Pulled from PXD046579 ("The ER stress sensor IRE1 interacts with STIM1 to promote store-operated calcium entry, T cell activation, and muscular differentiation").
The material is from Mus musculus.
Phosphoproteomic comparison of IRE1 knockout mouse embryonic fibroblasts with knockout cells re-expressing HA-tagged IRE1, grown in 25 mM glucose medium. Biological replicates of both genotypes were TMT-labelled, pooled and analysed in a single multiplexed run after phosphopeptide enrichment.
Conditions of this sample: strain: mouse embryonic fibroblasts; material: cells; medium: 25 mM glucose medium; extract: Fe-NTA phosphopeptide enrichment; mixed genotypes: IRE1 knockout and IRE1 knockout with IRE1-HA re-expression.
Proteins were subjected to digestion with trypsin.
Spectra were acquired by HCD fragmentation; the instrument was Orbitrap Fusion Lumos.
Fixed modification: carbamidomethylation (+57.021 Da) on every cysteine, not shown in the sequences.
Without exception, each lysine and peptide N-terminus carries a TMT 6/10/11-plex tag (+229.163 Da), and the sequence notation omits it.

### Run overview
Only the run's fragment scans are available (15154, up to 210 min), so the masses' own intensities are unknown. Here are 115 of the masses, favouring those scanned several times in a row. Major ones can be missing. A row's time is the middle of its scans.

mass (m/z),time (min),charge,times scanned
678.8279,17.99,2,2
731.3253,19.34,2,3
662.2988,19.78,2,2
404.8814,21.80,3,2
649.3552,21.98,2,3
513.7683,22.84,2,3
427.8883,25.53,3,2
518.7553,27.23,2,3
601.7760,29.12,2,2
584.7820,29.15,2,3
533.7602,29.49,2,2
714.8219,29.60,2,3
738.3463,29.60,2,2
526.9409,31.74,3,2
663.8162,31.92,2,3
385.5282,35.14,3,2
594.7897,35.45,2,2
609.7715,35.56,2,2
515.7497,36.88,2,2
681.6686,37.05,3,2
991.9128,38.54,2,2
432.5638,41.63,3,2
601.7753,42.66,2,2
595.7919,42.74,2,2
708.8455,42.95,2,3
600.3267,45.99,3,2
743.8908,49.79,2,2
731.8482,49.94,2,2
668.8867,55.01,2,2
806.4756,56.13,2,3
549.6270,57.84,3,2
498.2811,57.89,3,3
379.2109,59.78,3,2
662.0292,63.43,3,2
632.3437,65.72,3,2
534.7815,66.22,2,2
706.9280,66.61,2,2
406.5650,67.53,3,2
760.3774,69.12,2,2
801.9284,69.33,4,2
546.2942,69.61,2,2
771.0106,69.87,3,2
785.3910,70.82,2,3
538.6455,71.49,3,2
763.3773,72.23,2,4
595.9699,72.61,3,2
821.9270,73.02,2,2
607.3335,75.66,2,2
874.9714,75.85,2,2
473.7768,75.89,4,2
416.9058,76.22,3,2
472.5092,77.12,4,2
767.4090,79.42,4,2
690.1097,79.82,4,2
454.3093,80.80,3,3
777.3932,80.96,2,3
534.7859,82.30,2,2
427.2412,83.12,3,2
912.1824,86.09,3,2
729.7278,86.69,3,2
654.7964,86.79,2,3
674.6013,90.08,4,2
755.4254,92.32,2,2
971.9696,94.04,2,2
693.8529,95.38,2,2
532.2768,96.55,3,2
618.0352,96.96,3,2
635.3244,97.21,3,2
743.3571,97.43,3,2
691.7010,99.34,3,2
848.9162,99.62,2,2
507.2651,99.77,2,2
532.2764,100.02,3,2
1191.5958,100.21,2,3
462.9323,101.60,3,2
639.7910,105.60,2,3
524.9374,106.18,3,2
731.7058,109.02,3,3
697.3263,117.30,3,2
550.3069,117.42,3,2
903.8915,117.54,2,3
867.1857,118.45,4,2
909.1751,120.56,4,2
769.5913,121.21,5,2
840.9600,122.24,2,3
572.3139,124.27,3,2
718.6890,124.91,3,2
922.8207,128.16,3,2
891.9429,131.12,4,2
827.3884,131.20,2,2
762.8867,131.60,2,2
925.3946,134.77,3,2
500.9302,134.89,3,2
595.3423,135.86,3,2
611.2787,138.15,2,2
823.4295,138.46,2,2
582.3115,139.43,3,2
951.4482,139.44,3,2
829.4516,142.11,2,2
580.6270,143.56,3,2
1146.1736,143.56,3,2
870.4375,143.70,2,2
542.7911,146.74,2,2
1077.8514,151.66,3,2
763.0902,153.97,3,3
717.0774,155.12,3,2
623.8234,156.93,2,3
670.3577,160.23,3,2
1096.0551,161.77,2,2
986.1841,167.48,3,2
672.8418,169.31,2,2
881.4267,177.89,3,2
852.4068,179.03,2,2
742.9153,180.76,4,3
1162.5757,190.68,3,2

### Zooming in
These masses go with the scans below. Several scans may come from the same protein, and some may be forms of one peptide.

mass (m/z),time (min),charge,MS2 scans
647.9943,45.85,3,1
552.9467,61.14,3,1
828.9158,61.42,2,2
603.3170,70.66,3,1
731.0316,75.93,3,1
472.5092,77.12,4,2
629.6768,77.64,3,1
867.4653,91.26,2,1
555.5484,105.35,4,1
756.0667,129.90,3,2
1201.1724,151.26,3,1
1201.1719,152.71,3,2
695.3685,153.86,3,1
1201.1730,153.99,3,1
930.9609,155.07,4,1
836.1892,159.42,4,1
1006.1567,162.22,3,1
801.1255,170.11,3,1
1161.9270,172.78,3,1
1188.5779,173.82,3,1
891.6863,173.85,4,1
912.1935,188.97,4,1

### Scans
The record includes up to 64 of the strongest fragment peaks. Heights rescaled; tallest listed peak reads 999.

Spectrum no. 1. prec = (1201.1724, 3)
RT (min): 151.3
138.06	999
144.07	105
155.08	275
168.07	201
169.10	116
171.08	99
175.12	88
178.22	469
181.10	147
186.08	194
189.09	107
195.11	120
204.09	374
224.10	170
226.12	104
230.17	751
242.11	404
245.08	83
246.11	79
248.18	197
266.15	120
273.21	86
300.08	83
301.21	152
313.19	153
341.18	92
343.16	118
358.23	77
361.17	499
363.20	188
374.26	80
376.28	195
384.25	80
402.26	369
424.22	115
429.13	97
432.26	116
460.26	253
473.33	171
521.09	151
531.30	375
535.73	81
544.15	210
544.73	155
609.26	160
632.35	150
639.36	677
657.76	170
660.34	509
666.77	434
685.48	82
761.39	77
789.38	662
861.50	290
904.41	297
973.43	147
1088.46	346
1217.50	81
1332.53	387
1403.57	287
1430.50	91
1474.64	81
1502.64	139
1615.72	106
Putative IDs:
* ATEEEDS(ph)DEDAVLAPSGVTGAGTGDEGDGQAPGST [fairly confident, 90%]
Source protein: Ran-binding protein 3 (Ranbp3, Q9CT10)
Marked peaks: 361.17 is y4, 301.21 is b1, 402.26 is b2, 531.30 is b3, 660.34 is b4, 789.38 is b5, 904.41 is b6, 1430.50 is b10, 189.09 is y2-H2O, 246.11 is y3-H2O, 343.16 is y4-H2O, 384.25 is b2-H2O, 973.43 is b7-H3PO4, 1088.46 is b8-H3PO4, 1217.50 is b9-H3PO4, 1332.53 is b10-H3PO4, 1403.57 is b11-H3PO4, 1502.64 is b12-H3PO4, 1615.72 is b13-H3PO4, 273.21 is a1, 374.26 is a2, 632.35 is a4, 761.39 is a5, 224.10 is int. PSG-H2O, 226.12 is int. APG, 242.11 is int. PSG, 341.18 is int. PSGV, 230.17 is intact tag

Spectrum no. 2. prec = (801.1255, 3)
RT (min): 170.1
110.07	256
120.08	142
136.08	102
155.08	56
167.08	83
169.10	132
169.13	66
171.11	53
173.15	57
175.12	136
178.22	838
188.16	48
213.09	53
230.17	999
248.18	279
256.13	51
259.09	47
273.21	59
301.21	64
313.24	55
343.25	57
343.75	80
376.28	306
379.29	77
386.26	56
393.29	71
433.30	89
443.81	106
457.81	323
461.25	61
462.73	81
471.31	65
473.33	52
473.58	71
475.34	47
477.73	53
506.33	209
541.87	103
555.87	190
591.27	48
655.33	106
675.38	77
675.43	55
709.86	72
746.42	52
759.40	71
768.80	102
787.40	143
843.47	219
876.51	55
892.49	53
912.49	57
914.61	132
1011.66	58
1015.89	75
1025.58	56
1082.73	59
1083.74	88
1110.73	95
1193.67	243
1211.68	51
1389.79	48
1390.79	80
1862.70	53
Putative IDs:
* VKVEPVPAIS(ph)PATLGAASR [confident, 99%]
Source protein: Forkhead box protein K2 (Foxk2, Q3UCQ1)
Marked peaks: 175.12 is y1, 461.25 is y5, 675.38 is y7, 746.42 is y8, 843.47 is y9, 343.75 is b2++, 393.29 is b3++, 914.61 is b4, 457.81 is b4++, 1011.66 is b5, 506.33 is b5++, 1110.73 is b6, 555.87 is b6++, 912.49 is y10-H3PO4, 1025.58 is y11-H3PO4, 1193.67 is y13-H3PO4, 1389.79 is y15-H3PO4, 1082.73 is a6, 230.17 is intact tag, 1390.79 is y15-H3PO4 13C

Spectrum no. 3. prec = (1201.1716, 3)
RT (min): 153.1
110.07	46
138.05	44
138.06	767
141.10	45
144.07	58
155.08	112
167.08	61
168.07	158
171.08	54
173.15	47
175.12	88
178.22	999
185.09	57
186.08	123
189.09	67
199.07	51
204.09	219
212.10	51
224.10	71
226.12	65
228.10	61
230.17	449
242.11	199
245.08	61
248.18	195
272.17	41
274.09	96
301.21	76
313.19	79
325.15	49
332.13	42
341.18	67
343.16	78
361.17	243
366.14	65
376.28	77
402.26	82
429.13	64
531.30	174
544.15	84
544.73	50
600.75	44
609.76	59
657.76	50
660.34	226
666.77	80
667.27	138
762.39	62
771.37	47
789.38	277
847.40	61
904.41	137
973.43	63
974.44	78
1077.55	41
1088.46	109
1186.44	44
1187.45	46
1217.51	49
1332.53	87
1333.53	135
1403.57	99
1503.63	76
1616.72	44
Same precursor as scan 1, but 2 min later. Recurring here: scan 1's b1, b2, b3, b4, b5, b6 and y4.
Putative IDs:
* ATEEEDS(ph)DEDAVLAPSGVTGAGTGDEGDGQAPGST [fairly confident, 90%]
Source protein: Ran-binding protein 3 (Ranbp3, Q9CT10)
Marked peaks: 361.17 is y4, 301.21 is b1, 402.26 is b2, 531.30 is b3, 660.34 is b4, 789.38 is b5, 904.41 is b6, 1186.44 is b8, 189.09 is y2-H2O, 343.16 is y4-H2O, 771.37 is b5-H2O, 973.43 is b7-H3PO4, 1088.46 is b8-H3PO4, 1217.51 is b9-H3PO4, 1332.53 is b10-H3PO4, 1403.57 is b11-H3PO4, 224.10 is int. PSG-H2O, 226.12 is int. APG, 242.11 is int. PSG, 341.18 is int. PSGV, 230.17 is intact tag, 1187.45 is b8 13C, 1333.53 is b10-H3PO4 13C

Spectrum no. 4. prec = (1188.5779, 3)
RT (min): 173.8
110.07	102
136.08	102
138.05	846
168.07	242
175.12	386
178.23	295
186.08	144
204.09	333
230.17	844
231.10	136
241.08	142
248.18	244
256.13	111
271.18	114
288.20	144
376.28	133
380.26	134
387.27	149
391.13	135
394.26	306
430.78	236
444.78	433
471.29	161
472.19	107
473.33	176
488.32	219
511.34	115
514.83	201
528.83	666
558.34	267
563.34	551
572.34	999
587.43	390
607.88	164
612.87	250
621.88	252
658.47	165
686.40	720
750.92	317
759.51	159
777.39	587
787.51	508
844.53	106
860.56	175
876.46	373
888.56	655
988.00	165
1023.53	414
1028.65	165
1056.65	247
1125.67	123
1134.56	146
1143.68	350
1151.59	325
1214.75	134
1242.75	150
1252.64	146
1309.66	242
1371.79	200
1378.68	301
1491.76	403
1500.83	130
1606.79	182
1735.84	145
Putative IDs:
* KAETPASVEETEEDLS(ph)GTQFVCETVIR [confident, 98%]
Source protein: Next to BRCA1 gene 1 protein (Nbr1, P97432)
Marked peaks: 175.12 is y1, 288.20 is y2, 387.27 is y3, 488.32 is y4, 777.39 is y6, 876.46 is y7, 1023.53 is y8, 1151.59 is y9, 1252.64 is y10, 1309.66 is y11, 587.43 is b1, 658.47 is b2, 787.51 is b3, 394.26 is b3++, 888.56 is b4, 444.78 is b4++, 1056.65 is b6, 528.83 is b6++, 1143.68 is b7, 572.34 is b7++, 1242.75 is b8, 621.88 is b8++, 1371.79 is b9, 686.40 is b9++, 1500.83 is b10, 750.92 is b10++, 988.00 is b14++, 271.18 is y2-NH3, 471.29 is y4-NH3, 1134.56 is y9-NH3, 1378.68 is y12-H3PO4, 1491.76 is y13-H3PO4, 1606.79 is y14-H3PO4, 1735.84 is y15-H3PO4, 1125.67 is b7-H2O, 563.34 is b7-H2O++, 612.87 is b8-H2O++, 759.51 is a3, 860.56 is a4, 1028.65 is a6, 1214.75 is a8, 231.10 is int. ET, 256.13 is int. PAS, 391.13 is int. CET, 230.17 is intact tag

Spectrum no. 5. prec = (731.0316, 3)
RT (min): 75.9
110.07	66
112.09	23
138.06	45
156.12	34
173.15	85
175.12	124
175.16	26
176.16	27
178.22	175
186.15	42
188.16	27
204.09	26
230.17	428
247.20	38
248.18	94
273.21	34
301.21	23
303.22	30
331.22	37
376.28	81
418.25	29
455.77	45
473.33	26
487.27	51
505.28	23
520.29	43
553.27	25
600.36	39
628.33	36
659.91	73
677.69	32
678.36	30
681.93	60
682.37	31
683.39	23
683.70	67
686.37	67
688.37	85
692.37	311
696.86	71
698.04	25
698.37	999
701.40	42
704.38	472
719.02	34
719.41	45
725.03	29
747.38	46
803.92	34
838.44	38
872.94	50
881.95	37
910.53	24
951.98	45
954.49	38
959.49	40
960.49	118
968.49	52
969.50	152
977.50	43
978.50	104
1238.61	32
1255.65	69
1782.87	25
Putative IDs:
* TSS(ph)LTHSEEKSSGFR [fairly confident, 95%]
Source protein: Ran-binding protein 3 (Ranbp3, Q9CT10)
Marked peaks: 175.12 is y1, 553.27 is y5, 910.53 is y6, 455.77 is y6++, 520.29 is y7++, 1255.65 is y9, 628.33 is y9++, 696.86 is y10++, 747.38 is y11++, 803.92 is y12++, 331.22 is b1, 418.25 is b2, 1238.61 is y9-NH3, 838.44 is y13-H3PO4++, 881.95 is y14-H3PO4++, 487.27 is b3-H3PO4, 600.36 is b4-H3PO4, 701.40 is b5-H3PO4, 303.22 is a1, 698.37 is p-H3PO4+++, 725.03 is p-H2O+++, 110.07 is immonium H, 112.09 is immonium R-NH3, 230.17 is intact tag

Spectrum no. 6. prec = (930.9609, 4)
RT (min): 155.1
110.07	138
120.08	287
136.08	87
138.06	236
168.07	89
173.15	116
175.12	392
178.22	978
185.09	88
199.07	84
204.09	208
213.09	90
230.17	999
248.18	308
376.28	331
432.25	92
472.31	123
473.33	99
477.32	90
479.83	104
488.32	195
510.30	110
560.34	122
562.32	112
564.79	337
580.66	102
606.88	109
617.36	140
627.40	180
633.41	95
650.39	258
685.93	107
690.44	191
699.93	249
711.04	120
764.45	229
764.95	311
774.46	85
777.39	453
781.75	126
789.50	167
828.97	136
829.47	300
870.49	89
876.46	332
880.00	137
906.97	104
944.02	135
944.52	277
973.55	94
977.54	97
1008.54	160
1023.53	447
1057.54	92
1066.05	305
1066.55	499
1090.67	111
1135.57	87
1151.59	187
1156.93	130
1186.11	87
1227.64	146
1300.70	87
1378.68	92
Putative IDs:
* RKAETPASVEETEEDLSGT(ph)QFVCETVIR picked at isotope +1 [leaning, 65%]
* RKAETPASVEETEEDLS(ph)GTQFVCETVIR picked at isotope +1 [doubtful, 30%]
The fragments leave the site open.
Source protein: Next to BRCA1 gene 1 protein (Nbr1, P97432)
Marked peaks (first sequence): 175.12 is y1, 488.32 is y4, 617.36 is y5, 777.39 is y6, 876.46 is y7, 1023.53 is y8, 1151.59 is y9, 472.31 is b4++, 606.88 is b7++, 650.39 is b8++, 699.93 is b9++, 764.45 is b10++, 828.97 is b11++, 944.02 is b13++, 1008.54 is b14++, 1066.05 is b15++, 711.04 is b15+++, 1378.68 is y12-H3PO4, 870.49 is b12-H2O++, 1057.54 is b15-NH3++, 1186.11 is b18-NH3++, 120.08 is immonium F, 230.17 is intact tag, 764.95 is b10++ 13C, 829.47 is b11++ 13C, 944.52 is b13++ 13C, 1066.55 is b15++ 13C

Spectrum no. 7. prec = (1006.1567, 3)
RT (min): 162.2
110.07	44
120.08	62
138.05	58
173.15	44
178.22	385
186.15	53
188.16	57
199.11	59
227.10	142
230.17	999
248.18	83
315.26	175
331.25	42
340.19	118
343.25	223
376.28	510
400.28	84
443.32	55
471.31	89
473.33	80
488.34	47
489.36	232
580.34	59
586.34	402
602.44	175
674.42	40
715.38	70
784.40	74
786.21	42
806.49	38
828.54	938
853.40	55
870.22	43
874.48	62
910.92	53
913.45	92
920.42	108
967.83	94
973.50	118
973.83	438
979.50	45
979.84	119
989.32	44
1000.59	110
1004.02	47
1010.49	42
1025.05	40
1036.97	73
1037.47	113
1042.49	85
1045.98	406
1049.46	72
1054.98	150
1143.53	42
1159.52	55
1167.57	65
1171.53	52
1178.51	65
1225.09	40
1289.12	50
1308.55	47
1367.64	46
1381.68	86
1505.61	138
Putative IDs:
* LGADES(ph)EEEGRSFSNVGDPEIIK [confident, 99%]
Source protein: Nardilysin (Nrdc, Q8BHG1)
Marked peaks: 376.28 is y1, 489.36 is y2, 602.44 is y3, 828.54 is y5, 1000.59 is y7, 874.48 is y14++, 343.25 is b1, 400.28 is b2, 471.31 is b3, 586.34 is b4, 715.38 is b5, 784.40 is b6-H3PO4, 913.45 is b7-H3PO4, 1042.49 is b8-H3PO4, 1171.53 is b9-H3PO4, 853.40 is b14-H3PO4++, 1045.98 is b18-H3PO4++, 315.26 is a1, 443.32 is a3, 973.50 is p-H3PO4+++, 199.11 is int. PE-CO, 227.10 is int. PE, 340.19 is int. PEI, 120.08 is immonium F, 230.17 is intact tag

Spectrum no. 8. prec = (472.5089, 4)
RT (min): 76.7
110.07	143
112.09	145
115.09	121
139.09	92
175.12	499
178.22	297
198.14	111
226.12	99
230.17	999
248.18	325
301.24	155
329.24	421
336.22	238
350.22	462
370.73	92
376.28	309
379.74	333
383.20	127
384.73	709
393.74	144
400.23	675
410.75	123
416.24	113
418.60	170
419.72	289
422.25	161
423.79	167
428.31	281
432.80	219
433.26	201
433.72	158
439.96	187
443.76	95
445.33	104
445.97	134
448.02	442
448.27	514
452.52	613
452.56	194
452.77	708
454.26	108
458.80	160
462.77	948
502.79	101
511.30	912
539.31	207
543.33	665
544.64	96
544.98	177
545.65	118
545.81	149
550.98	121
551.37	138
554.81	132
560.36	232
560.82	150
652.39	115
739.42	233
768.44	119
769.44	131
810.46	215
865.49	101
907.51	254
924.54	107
Putative IDs:
* VVDRS(ph)PPASLRPQR [confident, 99%]
Source protein: Tyrosyl-DNA phosphodiesterase 1 (Tdp1, Q8BJ37)
Marked peaks: 175.12 is y1, 400.23 is y3, 924.54 is y8, 462.77 is y8++, 511.30 is y9++, 329.24 is b1, 428.31 is b2, 543.33 is b3, 350.22 is b4++, 433.72 is b5++, 383.20 is y3-NH3, 539.31 is y4-NH3, 652.39 is y5-NH3, 739.42 is y6-NH3, 810.46 is y7-NH3, 907.51 is y8-NH3, 454.26 is y8-NH3++, 502.79 is y9-NH3++, 545.81 is y10-H3PO4++, 384.73 is b5-H3PO4++, 433.26 is b6-H3PO4++, 560.82 is b9-H3PO4++, 301.24 is a1, 448.02 is p-H3PO4++++, 226.12 is int. PQ, 112.09 is immonium R-NH3, 230.17 is intact tag, 448.27 is p-H3PO4++++ 13C

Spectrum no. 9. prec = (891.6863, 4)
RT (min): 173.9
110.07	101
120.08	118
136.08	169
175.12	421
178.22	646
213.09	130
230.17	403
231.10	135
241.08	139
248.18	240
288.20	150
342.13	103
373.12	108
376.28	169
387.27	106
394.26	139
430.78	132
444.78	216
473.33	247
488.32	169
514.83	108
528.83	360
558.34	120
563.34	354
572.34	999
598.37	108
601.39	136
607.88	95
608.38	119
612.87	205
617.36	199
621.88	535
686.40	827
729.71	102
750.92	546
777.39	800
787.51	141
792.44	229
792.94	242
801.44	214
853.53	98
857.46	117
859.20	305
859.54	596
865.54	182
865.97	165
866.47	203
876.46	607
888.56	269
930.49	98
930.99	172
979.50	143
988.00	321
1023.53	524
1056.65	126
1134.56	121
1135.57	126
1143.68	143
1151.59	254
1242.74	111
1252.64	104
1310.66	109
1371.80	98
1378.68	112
Same neutral mass as scan 4, at another charge and at about the same time. The peaks in common include that scan's y2, y3, y4, y6, y7, y8, y9 and y10.
Putative IDs:
* KAETPASVEETEEDLS(ph)GTQFVCETVIR [fairly confident, 85%]
* KAETPASVEETEEDLSGT(ph)QFVCETVIR [doubtful, 15%]
The fragments leave the site open.
Source protein: Next to BRCA1 gene 1 protein (Nbr1, P97432)
Marked peaks (first sequence): 175.12 is y1, 288.20 is y2, 387.27 is y3, 488.32 is y4, 617.36 is y5, 777.39 is y6, 876.46 is y7, 1023.53 is y8, 1151.59 is y9, 1252.64 is y10, 787.51 is b3, 394.26 is b3++, 888.56 is b4, 444.78 is b4++, 1056.65 is b6, 528.83 is b6++, 1143.68 is b7, 572.34 is b7++, 1242.74 is b8, 621.88 is b8++, 1371.80 is b9, 686.40 is b9++, 750.92 is b10++, 801.44 is b11++, 865.97 is b12++, 930.49 is b13++, 988.00 is b14++, 1134.56 is y9-NH3, 1378.68 is y12-H3PO4, 563.34 is b7-H2O++, 612.87 is b8-H2O++, 792.44 is b11-H2O++, 213.09 is int. ET-H2O, 231.10 is int. ET, 120.08 is immonium F, 230.17 is intact tag, 792.94 is b11-H2O++ 13C, 866.47 is b12++ 13C, 930.99 is b13++ 13C, 1135.57 is y9-NH3 13C

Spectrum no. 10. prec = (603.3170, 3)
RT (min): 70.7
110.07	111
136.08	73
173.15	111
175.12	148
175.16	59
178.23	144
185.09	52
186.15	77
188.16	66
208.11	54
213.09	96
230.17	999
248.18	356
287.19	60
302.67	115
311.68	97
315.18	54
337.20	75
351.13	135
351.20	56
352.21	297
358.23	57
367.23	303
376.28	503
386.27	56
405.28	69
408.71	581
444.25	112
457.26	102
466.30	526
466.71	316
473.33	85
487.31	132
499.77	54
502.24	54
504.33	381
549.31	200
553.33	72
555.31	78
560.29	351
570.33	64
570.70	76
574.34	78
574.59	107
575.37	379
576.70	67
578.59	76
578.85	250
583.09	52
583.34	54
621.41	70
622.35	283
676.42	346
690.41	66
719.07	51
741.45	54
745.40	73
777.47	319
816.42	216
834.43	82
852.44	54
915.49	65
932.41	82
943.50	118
Putative IDs:
* HVSS(ph)PDVTTAQK [confident, 98%]
Source protein: Tyrosyl-DNA phosphodiesterase 1 (Tdp1, Q8BJ37)
Marked peaks: 376.28 is y1, 504.33 is y2, 575.37 is y3, 676.42 is y4, 777.47 is y5, 367.23 is b1, 466.30 is b2, 553.33 is b3, 932.41 is b6, 466.71 is b6++, 487.31 is y2-NH3, 622.35 is b4-H3PO4, 311.68 is b4-H3PO4++, 834.43 is b6-H3PO4, 110.07 is immonium H, 230.17 is intact tag

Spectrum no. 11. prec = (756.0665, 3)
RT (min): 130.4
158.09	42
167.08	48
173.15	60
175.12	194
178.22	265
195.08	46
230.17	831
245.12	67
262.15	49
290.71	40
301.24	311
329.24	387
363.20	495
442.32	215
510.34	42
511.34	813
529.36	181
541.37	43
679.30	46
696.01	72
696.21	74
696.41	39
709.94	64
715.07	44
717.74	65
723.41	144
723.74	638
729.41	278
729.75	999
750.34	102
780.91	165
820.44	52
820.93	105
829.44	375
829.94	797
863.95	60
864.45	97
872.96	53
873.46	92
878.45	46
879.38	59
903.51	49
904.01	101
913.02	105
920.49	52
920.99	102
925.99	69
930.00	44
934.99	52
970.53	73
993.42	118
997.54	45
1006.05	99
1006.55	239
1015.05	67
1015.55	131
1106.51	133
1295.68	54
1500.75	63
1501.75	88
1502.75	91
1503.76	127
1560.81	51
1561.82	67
Putative IDs:
* VLS(ph)PPKLNEANSDTSR [confident, 99%]
Source protein: Ran-binding protein 3 (Ranbp3, Q9CT10)
Marked peaks: 175.12 is y1, 262.15 is y2, 363.20 is y3, 679.30 is y6, 750.34 is y7, 879.38 is y8, 993.42 is y9, 1106.51 is y10, 1560.81 is y12, 780.91 is y12++, 829.44 is y13++, 329.24 is b1, 442.32 is b2, 158.09 is y1-NH3, 245.12 is y2-NH3, 820.44 is y13-H2O++, 820.93 is y13-NH3++, 863.95 is y14-H3PO4++, 920.49 is y15-H3PO4++, 511.34 is b3-H3PO4, 709.94 is b9-H3PO4++, 903.51 is b13-H3PO4++, 301.24 is a1, 723.41 is p-H3PO4+++, 230.17 is intact tag, 864.45 is y14-H3PO4++ 13C, 904.01 is b13-H3PO4++ 13C, 920.99 is y15-H3PO4++ 13C, 1561.82 is y12 13C

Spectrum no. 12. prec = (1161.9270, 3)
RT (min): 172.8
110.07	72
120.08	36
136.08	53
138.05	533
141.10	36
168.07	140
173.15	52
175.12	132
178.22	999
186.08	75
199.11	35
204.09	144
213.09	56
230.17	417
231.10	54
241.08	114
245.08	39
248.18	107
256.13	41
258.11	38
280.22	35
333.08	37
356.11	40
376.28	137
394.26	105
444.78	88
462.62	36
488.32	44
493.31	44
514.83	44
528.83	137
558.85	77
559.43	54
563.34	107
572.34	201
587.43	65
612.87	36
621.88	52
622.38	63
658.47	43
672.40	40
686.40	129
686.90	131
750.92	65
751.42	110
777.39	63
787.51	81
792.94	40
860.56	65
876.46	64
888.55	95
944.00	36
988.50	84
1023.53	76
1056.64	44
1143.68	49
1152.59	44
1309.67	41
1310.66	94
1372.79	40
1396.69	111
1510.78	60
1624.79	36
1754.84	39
Compared with scan 4, the neutral mass is about 79.95 Da lighter. Recurring here: scan 4's b9++, b10++, y1, y4, y6, y7, y8 and y11.
Putative IDs:
* KAETPASVEETEEDLSGTQFVCETVIR [confident, 99%]
Source protein: Next to BRCA1 gene 1 protein (Nbr1, P97432)
Marked peaks: 175.12 is y1, 488.32 is y4, 777.39 is y6, 876.46 is y7, 1023.53 is y8, 1309.67 is y11, 1396.69 is y12, 1624.79 is y14, 587.43 is b1, 658.47 is b2, 787.51 is b3, 394.26 is b3++, 888.55 is b4, 444.78 is b4++, 493.31 is b5++, 1056.64 is b6, 528.83 is b6++, 1143.68 is b7, 572.34 is b7++, 621.88 is b8++, 686.40 is b9++, 750.92 is b10++, 563.34 is b7-H2O++, 612.87 is b8-H2O++, 559.43 is a1, 860.56 is a4, 256.13 is int. PAS, 120.08 is immonium F, 230.17 is intact tag, 622.38 is b8++ 13C, 686.90 is b9++ 13C, 751.42 is b10++ 13C

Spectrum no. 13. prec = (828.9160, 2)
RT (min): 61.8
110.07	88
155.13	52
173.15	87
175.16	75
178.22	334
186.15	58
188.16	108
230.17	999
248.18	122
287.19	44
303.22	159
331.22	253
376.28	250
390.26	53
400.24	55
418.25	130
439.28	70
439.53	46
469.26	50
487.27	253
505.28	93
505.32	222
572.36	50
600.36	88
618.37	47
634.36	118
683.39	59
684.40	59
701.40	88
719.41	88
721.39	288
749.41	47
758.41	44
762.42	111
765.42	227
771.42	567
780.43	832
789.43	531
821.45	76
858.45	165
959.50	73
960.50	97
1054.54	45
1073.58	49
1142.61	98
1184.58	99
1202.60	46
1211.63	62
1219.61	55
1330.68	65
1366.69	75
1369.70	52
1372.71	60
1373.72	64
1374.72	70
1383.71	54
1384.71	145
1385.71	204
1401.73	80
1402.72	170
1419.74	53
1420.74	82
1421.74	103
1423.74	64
Against scan 5, the neutral mass is about 534.26 Da lighter. Recurring here: that scan's b1 and b2. Shifted by that mass: that scan's y6 to 376.28 (y1 here), y9 to 721.39 (y4 here).
Putative IDs:
* TSSLT(ph)HSEEK [fairly confident, 85%]
* TSS(ph)LTHSEEK [doubtful, 15%]
The fragments leave the site open.
Source protein: Ran-binding protein 3 (Ranbp3, Q9CT10)
Marked peaks (first sequence): 376.28 is y1, 505.32 is y2, 634.36 is y3, 721.39 is y4, 858.45 is y5, 331.22 is b1, 418.25 is b2, 505.28 is b3, 618.37 is b4, 400.24 is b2-H2O, 487.27 is b3-H2O, 600.36 is b4-H2O, 701.40 is b5-H3PO4, 1054.54 is b8-H3PO4, 303.22 is a1, 390.26 is a2, 110.07 is immonium H, 230.17 is intact tag

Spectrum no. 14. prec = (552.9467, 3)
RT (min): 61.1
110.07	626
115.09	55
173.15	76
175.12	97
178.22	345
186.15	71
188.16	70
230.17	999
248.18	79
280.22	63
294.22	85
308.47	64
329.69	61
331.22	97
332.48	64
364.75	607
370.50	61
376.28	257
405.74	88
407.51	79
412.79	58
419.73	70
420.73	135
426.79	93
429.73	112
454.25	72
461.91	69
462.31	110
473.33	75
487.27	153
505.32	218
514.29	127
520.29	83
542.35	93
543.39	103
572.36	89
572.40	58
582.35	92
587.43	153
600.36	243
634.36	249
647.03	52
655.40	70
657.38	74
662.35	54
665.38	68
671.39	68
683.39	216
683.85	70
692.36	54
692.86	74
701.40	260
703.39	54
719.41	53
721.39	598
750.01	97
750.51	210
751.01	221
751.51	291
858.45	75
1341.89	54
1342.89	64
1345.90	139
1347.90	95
The same neutral mass as scan 13, at another charge. A modification may sit on another residue here, which would move the fragments between the two sites. The peaks in common include scan 13's b1, y1, y2, y3, y4 and y5.
Putative IDs:
* TS(ph)SLTHSEEK [tentative, 50%]
* TSS(ph)LTHSEEK [tentative, 45%]
The fragments leave the site open.
Source protein: Ran-binding protein 3 (Ranbp3, Q9CT10)
Marked peaks (first sequence): 376.28 is y1, 505.32 is y2, 634.36 is y3, 721.39 is y4, 858.45 is y5, 429.73 is y5++, 331.22 is b1, 703.39 is y4-H2O, 420.73 is y5-H2O++, 487.27 is b3-H3PO4, 600.36 is b4-H3PO4, 701.40 is b5-H3PO4, 419.73 is b6-H3PO4++, 520.29 is p-H3PO4+++, 110.07 is immonium H, 230.17 is intact tag

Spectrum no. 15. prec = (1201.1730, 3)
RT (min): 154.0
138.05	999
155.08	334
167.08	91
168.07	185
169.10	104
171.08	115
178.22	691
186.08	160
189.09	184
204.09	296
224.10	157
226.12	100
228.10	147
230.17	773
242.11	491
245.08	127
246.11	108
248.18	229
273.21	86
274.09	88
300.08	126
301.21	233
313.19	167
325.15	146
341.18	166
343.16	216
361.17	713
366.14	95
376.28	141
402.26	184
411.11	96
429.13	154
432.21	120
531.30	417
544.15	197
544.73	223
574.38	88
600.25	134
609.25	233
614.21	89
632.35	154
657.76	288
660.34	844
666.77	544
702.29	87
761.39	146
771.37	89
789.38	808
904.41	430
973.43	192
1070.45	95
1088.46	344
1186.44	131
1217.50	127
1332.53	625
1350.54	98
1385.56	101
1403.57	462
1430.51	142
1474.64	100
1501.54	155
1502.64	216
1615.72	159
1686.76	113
Same precursor as scan 1, but 3 min later. Shared peaks include scan 1's b1, b2, b3, b4, b5, b6, b10 and y4.
Putative IDs:
* ATEEEDS(ph)DEDAVLAPSGVTGAGTGDEGDGQAPGST [fairly confident, 90%]
Source protein: Ran-binding protein 3 (Ranbp3, Q9CT10)
Marked peaks: 361.17 is y4, 432.21 is y5, 301.21 is b1, 402.26 is b2, 531.30 is b3, 660.34 is b4, 789.38 is b5, 904.41 is b6, 1186.44 is b8, 1430.51 is b10, 1501.54 is b11, 189.09 is y2-H2O, 246.11 is y3-H2O, 343.16 is y4-H2O, 771.37 is b5-H2O, 973.43 is b7-H3PO4, 1088.46 is b8-H3PO4, 1217.50 is b9-H3PO4, 1332.53 is b10-H3PO4, 1403.57 is b11-H3PO4, 1502.64 is b12-H3PO4, 1615.72 is b13-H3PO4, 1686.76 is b14-H3PO4, 273.21 is a1, 632.35 is a4, 761.39 is a5, 155.08 is int. PG, 169.10 is int. AP, 224.10 is int. PSG-H2O, 226.12 is int. APG, 242.11 is int. PSG, 245.08 is int. ED, 341.18 is int. PSGV, 230.17 is intact tag

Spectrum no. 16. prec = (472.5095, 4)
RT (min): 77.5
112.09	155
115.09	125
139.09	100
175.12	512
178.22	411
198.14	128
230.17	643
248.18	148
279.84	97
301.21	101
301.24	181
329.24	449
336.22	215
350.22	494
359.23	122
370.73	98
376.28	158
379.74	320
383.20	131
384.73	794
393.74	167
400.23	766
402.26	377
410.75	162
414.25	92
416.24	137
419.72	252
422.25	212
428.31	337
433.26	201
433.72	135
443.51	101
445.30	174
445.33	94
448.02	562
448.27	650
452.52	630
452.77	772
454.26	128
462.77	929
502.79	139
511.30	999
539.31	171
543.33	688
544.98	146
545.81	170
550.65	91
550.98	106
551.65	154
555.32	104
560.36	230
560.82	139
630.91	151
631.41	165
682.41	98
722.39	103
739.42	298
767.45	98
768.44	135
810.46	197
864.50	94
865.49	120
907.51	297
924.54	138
Same precursor as scan 8. Shared peaks include that scan's b3, b4++, b5++, y1, y3, y8, y8++ and y9++.
Putative IDs:
* VVDRS(ph)PPASLRPQR [confident, 99%]
Source protein: Tyrosyl-DNA phosphodiesterase 1 (Tdp1, Q8BJ37)
Marked peaks: 175.12 is y1, 400.23 is y3, 414.25 is y7++, 924.54 is y8, 462.77 is y8++, 511.30 is y9++, 329.24 is b1, 428.31 is b2, 543.33 is b3, 350.22 is b4++, 433.72 is b5++, 383.20 is y3-NH3, 539.31 is y4-NH3, 739.42 is y6-NH3, 810.46 is y7-NH3, 907.51 is y8-NH3, 454.26 is y8-NH3++, 502.79 is y9-NH3++, 545.81 is y10-H3PO4++, 682.41 is b4-NH3, 384.73 is b5-H3PO4++, 433.26 is b6-H3PO4++, 560.82 is b9-H3PO4++, 301.24 is a1, 448.02 is p-H3PO4++++, 112.09 is immonium R-NH3, 230.17 is intact tag, 448.27 is p-H3PO4++++ 13C

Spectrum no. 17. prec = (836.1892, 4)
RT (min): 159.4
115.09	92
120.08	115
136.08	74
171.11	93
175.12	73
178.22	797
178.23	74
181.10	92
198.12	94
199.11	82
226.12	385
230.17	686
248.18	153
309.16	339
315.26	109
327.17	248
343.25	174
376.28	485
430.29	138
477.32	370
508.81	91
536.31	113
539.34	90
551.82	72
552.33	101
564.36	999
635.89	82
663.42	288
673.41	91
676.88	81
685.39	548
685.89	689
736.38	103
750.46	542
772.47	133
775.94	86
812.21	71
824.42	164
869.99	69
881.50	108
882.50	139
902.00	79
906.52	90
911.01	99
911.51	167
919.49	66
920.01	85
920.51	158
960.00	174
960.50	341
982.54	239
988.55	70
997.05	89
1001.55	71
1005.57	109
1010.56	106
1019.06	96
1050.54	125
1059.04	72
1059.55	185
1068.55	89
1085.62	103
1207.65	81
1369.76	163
Putative IDs:
* LSVGSVSSRPST(ph)PTLGTPTPQTMSVSTK [leaning, 65%]
* LSVGSVSSRPS(ph)TPTLGTPTPQTMSVSTK [doubtful, 30%]
The fragments leave the site open.
Source protein: Transcription initiation factor TFIID subunit 9 (Taf9, Q8VI33)
Marked peaks (first sequence): 376.28 is y1, 477.32 is y2, 564.36 is y3, 663.42 is y4, 750.46 is y5, 881.50 is y6, 982.54 is y7, 1207.65 is y9, 343.25 is b1, 430.29 is b2, 673.41 is b5, 772.47 is b6, 551.82 is b9++, 1085.62 is b9-NH3, 1369.76 is b12-H3PO4, 685.39 is b12-H3PO4++, 824.42 is b14-H2O++, 920.01 is b17-H3PO4++, 960.00 is b17-H2O++, 1019.06 is b19-H3PO4++, 1059.04 is b19-H2O++, 1059.55 is b19-NH3++, 315.26 is a1, 171.11 is int. LG, 181.10 is int. PT-H2O, 198.12 is int. PQ-CO, 199.11 is int. PT, 226.12 is int. PQ, 309.16 is int. TPQ-H2O, 327.17 is int. TPQ, 230.17 is intact tag, 685.89 is b12-H3PO4++ 13C, 920.51 is b17-H3PO4++ 13C, 960.50 is b17-H2O++ 13C

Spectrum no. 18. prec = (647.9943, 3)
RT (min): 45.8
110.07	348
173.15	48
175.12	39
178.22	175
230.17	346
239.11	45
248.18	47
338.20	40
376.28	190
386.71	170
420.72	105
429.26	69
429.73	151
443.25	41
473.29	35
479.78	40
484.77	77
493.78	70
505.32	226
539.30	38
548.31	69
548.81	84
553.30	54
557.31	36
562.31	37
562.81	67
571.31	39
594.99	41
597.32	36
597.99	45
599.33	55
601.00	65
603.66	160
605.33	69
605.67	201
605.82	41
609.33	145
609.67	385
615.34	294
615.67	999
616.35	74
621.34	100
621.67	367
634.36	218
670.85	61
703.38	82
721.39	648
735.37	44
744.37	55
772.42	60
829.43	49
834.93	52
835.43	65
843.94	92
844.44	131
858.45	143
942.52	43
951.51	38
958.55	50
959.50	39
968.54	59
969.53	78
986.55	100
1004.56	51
Compared with scan 13, the neutral mass is about 285.14 Da heavier. Shared peaks include scan 13's y1, y2, y3, y4 and y5.
Putative IDs:
* ERTSS(ph)LTHSEEK [leaning, 80%]
* ERTS(ph)SLTHSEEK [doubtful, 10%]
* ERT(ph)SSLTHSEEK [doubtful, 10%]
The fragments leave the site open.
Source protein: Ran-binding protein 3 (Ranbp3, Q9CT10)
Marked peaks (first sequence): 376.28 is y1, 505.32 is y2, 634.36 is y3, 721.39 is y4, 858.45 is y5, 429.73 is y5++, 959.50 is y6, 616.35 is y3-H2O, 703.38 is y4-H2O, 420.72 is y5-H2O++, 571.31 is y8-H3PO4++, 599.33 is b3-NH3, 772.42 is b5-H3PO4, 386.71 is b5-H3PO4++, 443.25 is b6-H3PO4++, 986.55 is b7-H3PO4, 493.78 is b7-H3PO4++, 562.31 is b8-H3PO4++, 605.82 is b9-H3PO4++, 615.34 is p-H3PO4+++, 110.07 is immonium H, 230.17 is intact tag

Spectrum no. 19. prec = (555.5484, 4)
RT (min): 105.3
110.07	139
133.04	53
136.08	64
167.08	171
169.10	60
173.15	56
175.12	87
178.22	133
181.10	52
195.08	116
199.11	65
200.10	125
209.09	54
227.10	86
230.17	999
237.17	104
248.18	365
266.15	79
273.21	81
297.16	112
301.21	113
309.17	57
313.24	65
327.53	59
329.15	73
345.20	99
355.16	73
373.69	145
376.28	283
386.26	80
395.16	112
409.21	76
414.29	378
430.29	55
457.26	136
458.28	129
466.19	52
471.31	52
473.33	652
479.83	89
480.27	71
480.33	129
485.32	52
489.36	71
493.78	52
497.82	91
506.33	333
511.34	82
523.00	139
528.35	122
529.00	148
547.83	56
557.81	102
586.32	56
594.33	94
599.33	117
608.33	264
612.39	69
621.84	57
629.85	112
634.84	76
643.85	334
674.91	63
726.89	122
Putative IDs:
* ESLREAAQTAPS(ph)PVPK [fairly confident, 85%]
Source protein: G1/S-specific cyclin-D3 (Ccnd3, P30282)
Marked peaks: 376.28 is y1, 473.33 is y2, 237.17 is y2++, 493.78 is b7++, 557.81 is b8++, 608.33 is b9++, 643.85 is b10++, 599.33 is b9-H2O++, 634.84 is b10-H2O++, 726.89 is b12-H3PO4++, 230.17 is intact tag

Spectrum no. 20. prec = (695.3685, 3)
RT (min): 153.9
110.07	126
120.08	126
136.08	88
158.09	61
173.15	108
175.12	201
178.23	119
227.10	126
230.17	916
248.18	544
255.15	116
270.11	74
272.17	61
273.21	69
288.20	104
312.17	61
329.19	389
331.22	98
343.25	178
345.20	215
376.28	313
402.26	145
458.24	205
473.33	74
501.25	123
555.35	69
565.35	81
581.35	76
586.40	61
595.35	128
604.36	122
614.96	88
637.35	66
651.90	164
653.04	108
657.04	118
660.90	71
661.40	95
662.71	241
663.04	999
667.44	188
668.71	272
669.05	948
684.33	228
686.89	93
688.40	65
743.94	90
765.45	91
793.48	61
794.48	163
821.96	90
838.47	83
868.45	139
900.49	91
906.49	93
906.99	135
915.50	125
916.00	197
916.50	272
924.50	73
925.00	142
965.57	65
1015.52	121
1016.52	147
Putative IDs:
* DS(ph)SLKFALPEEGPR [tentative, 50%]
* DSS(ph)LKFALPEEGPR [tentative, 45%]
The fragments leave the site open.
Source protein: Next to BRCA1 gene 1 protein (Nbr1, P97432)
Marked peaks (first sequence): 175.12 is y1, 272.17 is y2, 329.19 is y3, 458.24 is y4, 684.33 is y6, 868.45 is y8, 1015.52 is y9, 686.89 is y10++, 345.20 is b1, 158.09 is y1-NH3, 255.15 is y2-NH3, 312.17 is y3-NH3, 501.25 is b3-H3PO4, 595.35 is b7-H3PO4++, 651.90 is b8-H3PO4++, 662.71 is p-H3PO4+++, 120.08 is immonium F, 230.17 is intact tag, 1016.52 is y9 13C

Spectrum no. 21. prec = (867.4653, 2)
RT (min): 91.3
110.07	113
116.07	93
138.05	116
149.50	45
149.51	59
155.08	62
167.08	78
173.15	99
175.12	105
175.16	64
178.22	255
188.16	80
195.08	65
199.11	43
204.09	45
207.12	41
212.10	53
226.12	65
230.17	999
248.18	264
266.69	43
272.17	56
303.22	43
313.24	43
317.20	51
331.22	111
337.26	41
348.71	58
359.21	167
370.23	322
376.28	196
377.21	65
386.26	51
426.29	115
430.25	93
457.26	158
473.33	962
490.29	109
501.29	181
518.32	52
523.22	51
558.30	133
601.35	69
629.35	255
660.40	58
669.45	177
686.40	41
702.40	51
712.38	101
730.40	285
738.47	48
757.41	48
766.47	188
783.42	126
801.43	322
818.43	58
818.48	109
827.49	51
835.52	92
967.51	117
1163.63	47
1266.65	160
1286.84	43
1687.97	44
Putative IDs:
* EAAQTAPS(ph)PVPK [confident, 99%]
Source protein: G1/S-specific cyclin-D3 (Ccnd3, P30282)
Marked peaks: 376.28 is y1, 473.33 is y2, 669.45 is y4, 359.21 is b1, 430.25 is b2, 501.29 is b3, 629.35 is b4, 730.40 is b5, 801.43 is b6, 738.47 is y5-H3PO4, 818.43 is y5-H2O, 835.52 is y6-H3PO4, 712.38 is b5-H2O, 783.42 is b6-H2O, 967.51 is b8-H3PO4, 1163.63 is b10-H3PO4, 331.22 is a1, 601.35 is a4, 702.40 is a5, 818.48 is p-H3PO4++, 230.17 is intact tag

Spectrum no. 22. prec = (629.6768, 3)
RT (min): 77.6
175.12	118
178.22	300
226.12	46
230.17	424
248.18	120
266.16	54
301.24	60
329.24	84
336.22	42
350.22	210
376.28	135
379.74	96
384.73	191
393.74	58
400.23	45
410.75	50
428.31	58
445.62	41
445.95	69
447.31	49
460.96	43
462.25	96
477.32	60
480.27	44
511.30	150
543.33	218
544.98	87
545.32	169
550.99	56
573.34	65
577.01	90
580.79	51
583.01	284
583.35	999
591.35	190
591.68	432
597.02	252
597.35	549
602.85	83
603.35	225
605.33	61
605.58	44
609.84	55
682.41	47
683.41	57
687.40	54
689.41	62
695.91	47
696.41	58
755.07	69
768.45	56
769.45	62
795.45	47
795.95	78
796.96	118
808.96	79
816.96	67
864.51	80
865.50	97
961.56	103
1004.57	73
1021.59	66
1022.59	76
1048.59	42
Same neutral mass as scan 16, in a different charge state and at about the same time. The peaks in common include that scan's b1, b2, b3, b4++, y1, y3 and y9++.
Putative IDs:
* VVDRS(ph)PPASLRPQR [confident, 99%]
Source protein: Tyrosyl-DNA phosphodiesterase 1 (Tdp1, Q8BJ37)
Marked peaks: 175.12 is y1, 400.23 is y3, 1021.59 is y9, 511.30 is y9++, 329.24 is b1, 428.31 is b2, 543.33 is b3, 350.22 is b4++, 1004.57 is y9-NH3, 682.41 is b4-NH3, 768.45 is b5-H3PO4, 384.73 is b5-H3PO4++, 301.24 is a1, 597.02 is p-H3PO4+++, 230.17 is intact tag, 1022.59 is y9 13C

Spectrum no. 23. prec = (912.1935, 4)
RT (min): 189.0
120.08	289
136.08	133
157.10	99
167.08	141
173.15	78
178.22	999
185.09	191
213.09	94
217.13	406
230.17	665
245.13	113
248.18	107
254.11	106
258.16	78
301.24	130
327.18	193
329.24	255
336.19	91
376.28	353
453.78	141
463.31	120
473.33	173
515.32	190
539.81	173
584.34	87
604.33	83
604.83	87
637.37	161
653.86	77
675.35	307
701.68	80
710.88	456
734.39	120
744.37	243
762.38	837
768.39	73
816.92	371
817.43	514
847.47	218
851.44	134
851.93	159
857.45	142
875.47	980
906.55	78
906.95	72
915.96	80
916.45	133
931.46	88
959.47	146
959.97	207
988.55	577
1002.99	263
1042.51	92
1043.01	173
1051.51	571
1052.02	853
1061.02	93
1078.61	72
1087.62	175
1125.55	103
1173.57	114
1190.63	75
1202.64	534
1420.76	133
Putative IDs:
* VWCSIIVDPFPSSES(ph)PDNVEGDRISSSK [confident, 98%]
Source protein: Next to BRCA1 gene 1 protein (Nbr1, P97432)
Marked peaks: 376.28 is y1, 463.31 is y2, 637.37 is y4, 906.55 is y6, 453.78 is y6++, 1078.61 is y8, 539.81 is y8++, 604.33 is y9++, 653.86 is y10++, 1420.76 is y11, 710.88 is y11++, 768.39 is y12++, 816.92 is y13++, 329.24 is b1, 515.32 is b2, 675.35 is b3, 762.38 is b4, 875.47 is b5, 988.55 is b6, 1087.62 is b7, 1202.64 is b8, 1190.63 is y9-NH3, 851.44 is y14-H3PO4++, 915.96 is y15-H3PO4++, 959.47 is y16-H3PO4++, 1002.99 is y17-H3PO4++, 1051.51 is y18-H3PO4++, 1173.57 is y20-H3PO4++, 744.37 is b4-H2O, 857.45 is b5-H2O, 301.24 is a1, 734.39 is a4, 847.47 is a5, 157.10 is int. PS-CO, 167.08 is int. PS-H2O, 185.09 is int. PS, 213.09 is int. DP, 217.13 is int. PF-CO, 245.13 is int. PF, 120.08 is immonium F, 230.17 is intact tag, 604.83 is y9++ 13C, 817.43 is y13++ 13C, 851.93 is y14-H3PO4++ 13C, 916.45 is y15-H3PO4++ 13C, 959.97 is y16-H3PO4++ 13C, 1052.02 is y18-H3PO4++ 13C

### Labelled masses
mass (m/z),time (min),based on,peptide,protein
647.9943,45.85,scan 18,ERTSS(ph)LTHSEEK (site uncertain),Ranbp3
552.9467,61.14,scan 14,TS(ph)SLTHSEEK (site uncertain),Ranbp3
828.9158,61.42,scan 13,TSSLT(ph)HSEEK (site uncertain),Ranbp3
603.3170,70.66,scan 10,HVSS(ph)PDVTTAQK,Tdp1
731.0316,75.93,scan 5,TSS(ph)LTHSEEKSSGFR,Ranbp3
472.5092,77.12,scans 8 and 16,VVDRS(ph)PPASLRPQR,Tdp1
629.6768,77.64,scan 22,VVDRS(ph)PPASLRPQR,Tdp1
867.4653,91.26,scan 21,EAAQTAPS(ph)PVPK,Ccnd3
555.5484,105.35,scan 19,ESLREAAQTAPS(ph)PVPK,Ccnd3
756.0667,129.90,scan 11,VLS(ph)PPKLNEANSDTSR,Ranbp3
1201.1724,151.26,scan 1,ATEEEDS(ph)DEDAVLAPSGVTGAGTGDEGDGQAPGST,Ranbp3
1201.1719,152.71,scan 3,ATEEEDS(ph)DEDAVLAPSGVTGAGTGDEGDGQAPGST,Ranbp3
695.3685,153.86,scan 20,DS(ph)SLKFALPEEGPR (site uncertain),Nbr1
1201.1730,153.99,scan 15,ATEEEDS(ph)DEDAVLAPSGVTGAGTGDEGDGQAPGST,Ranbp3
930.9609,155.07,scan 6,RKAETPASVEETEEDLSGT(ph)QFVCETVIR picked at isotope +1 (site uncertain),Nbr1
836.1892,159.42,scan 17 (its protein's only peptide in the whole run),LSVGSVSSRPST(ph)PTLGTPTPQTMSVSTK (site uncertain),Taf9 (rests on one peptide)
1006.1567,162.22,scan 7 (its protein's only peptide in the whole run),LGADES(ph)EEEGRSFSNVGDPEIIK,Nrdc (rests on one peptide)
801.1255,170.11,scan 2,VKVEPVPAIS(ph)PATLGAASR,Foxk2
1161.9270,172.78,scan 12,KAETPASVEETEEDLSGTQFVCETVIR,Nbr1
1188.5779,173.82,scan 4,KAETPASVEETEEDLS(ph)GTQFVCETVIR,Nbr1
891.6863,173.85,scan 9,KAETPASVEETEEDLS(ph)GTQFVCETVIR (site uncertain),Nbr1
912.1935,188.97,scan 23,VWCSIIVDPFPSSES(ph)PDNVEGDRISSSK,Nbr1

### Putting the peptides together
- Scans 1, 3, 5, 11, 13, 14, 15 and 18: 5 peptides of Ran-binding protein 3 (Ranbp3, Q9CT10). These scans cover residues 54-70, 255-270 and 457-491 of its 491 residues.
- Scans 4, 6, 9, 12, 20 and 23: 4 peptides of Next to BRCA1 gene 1 protein (Nbr1, P97432). These scans cover residues 473-500, 629-656 and 699-712 of its 988 residues.
- Scans 8, 10, 16 and 22: 2 peptides of Tyrosyl-DNA phosphodiesterase 1 (Tdp1, Q8BJ37). These scans cover residues 116-141 of its 609 residues.
- Scans 19 and 21: 2 peptides of G1/S-specific cyclin-D3 (Ccnd3, P30282). These scans cover residues 253-268 of its 292 residues.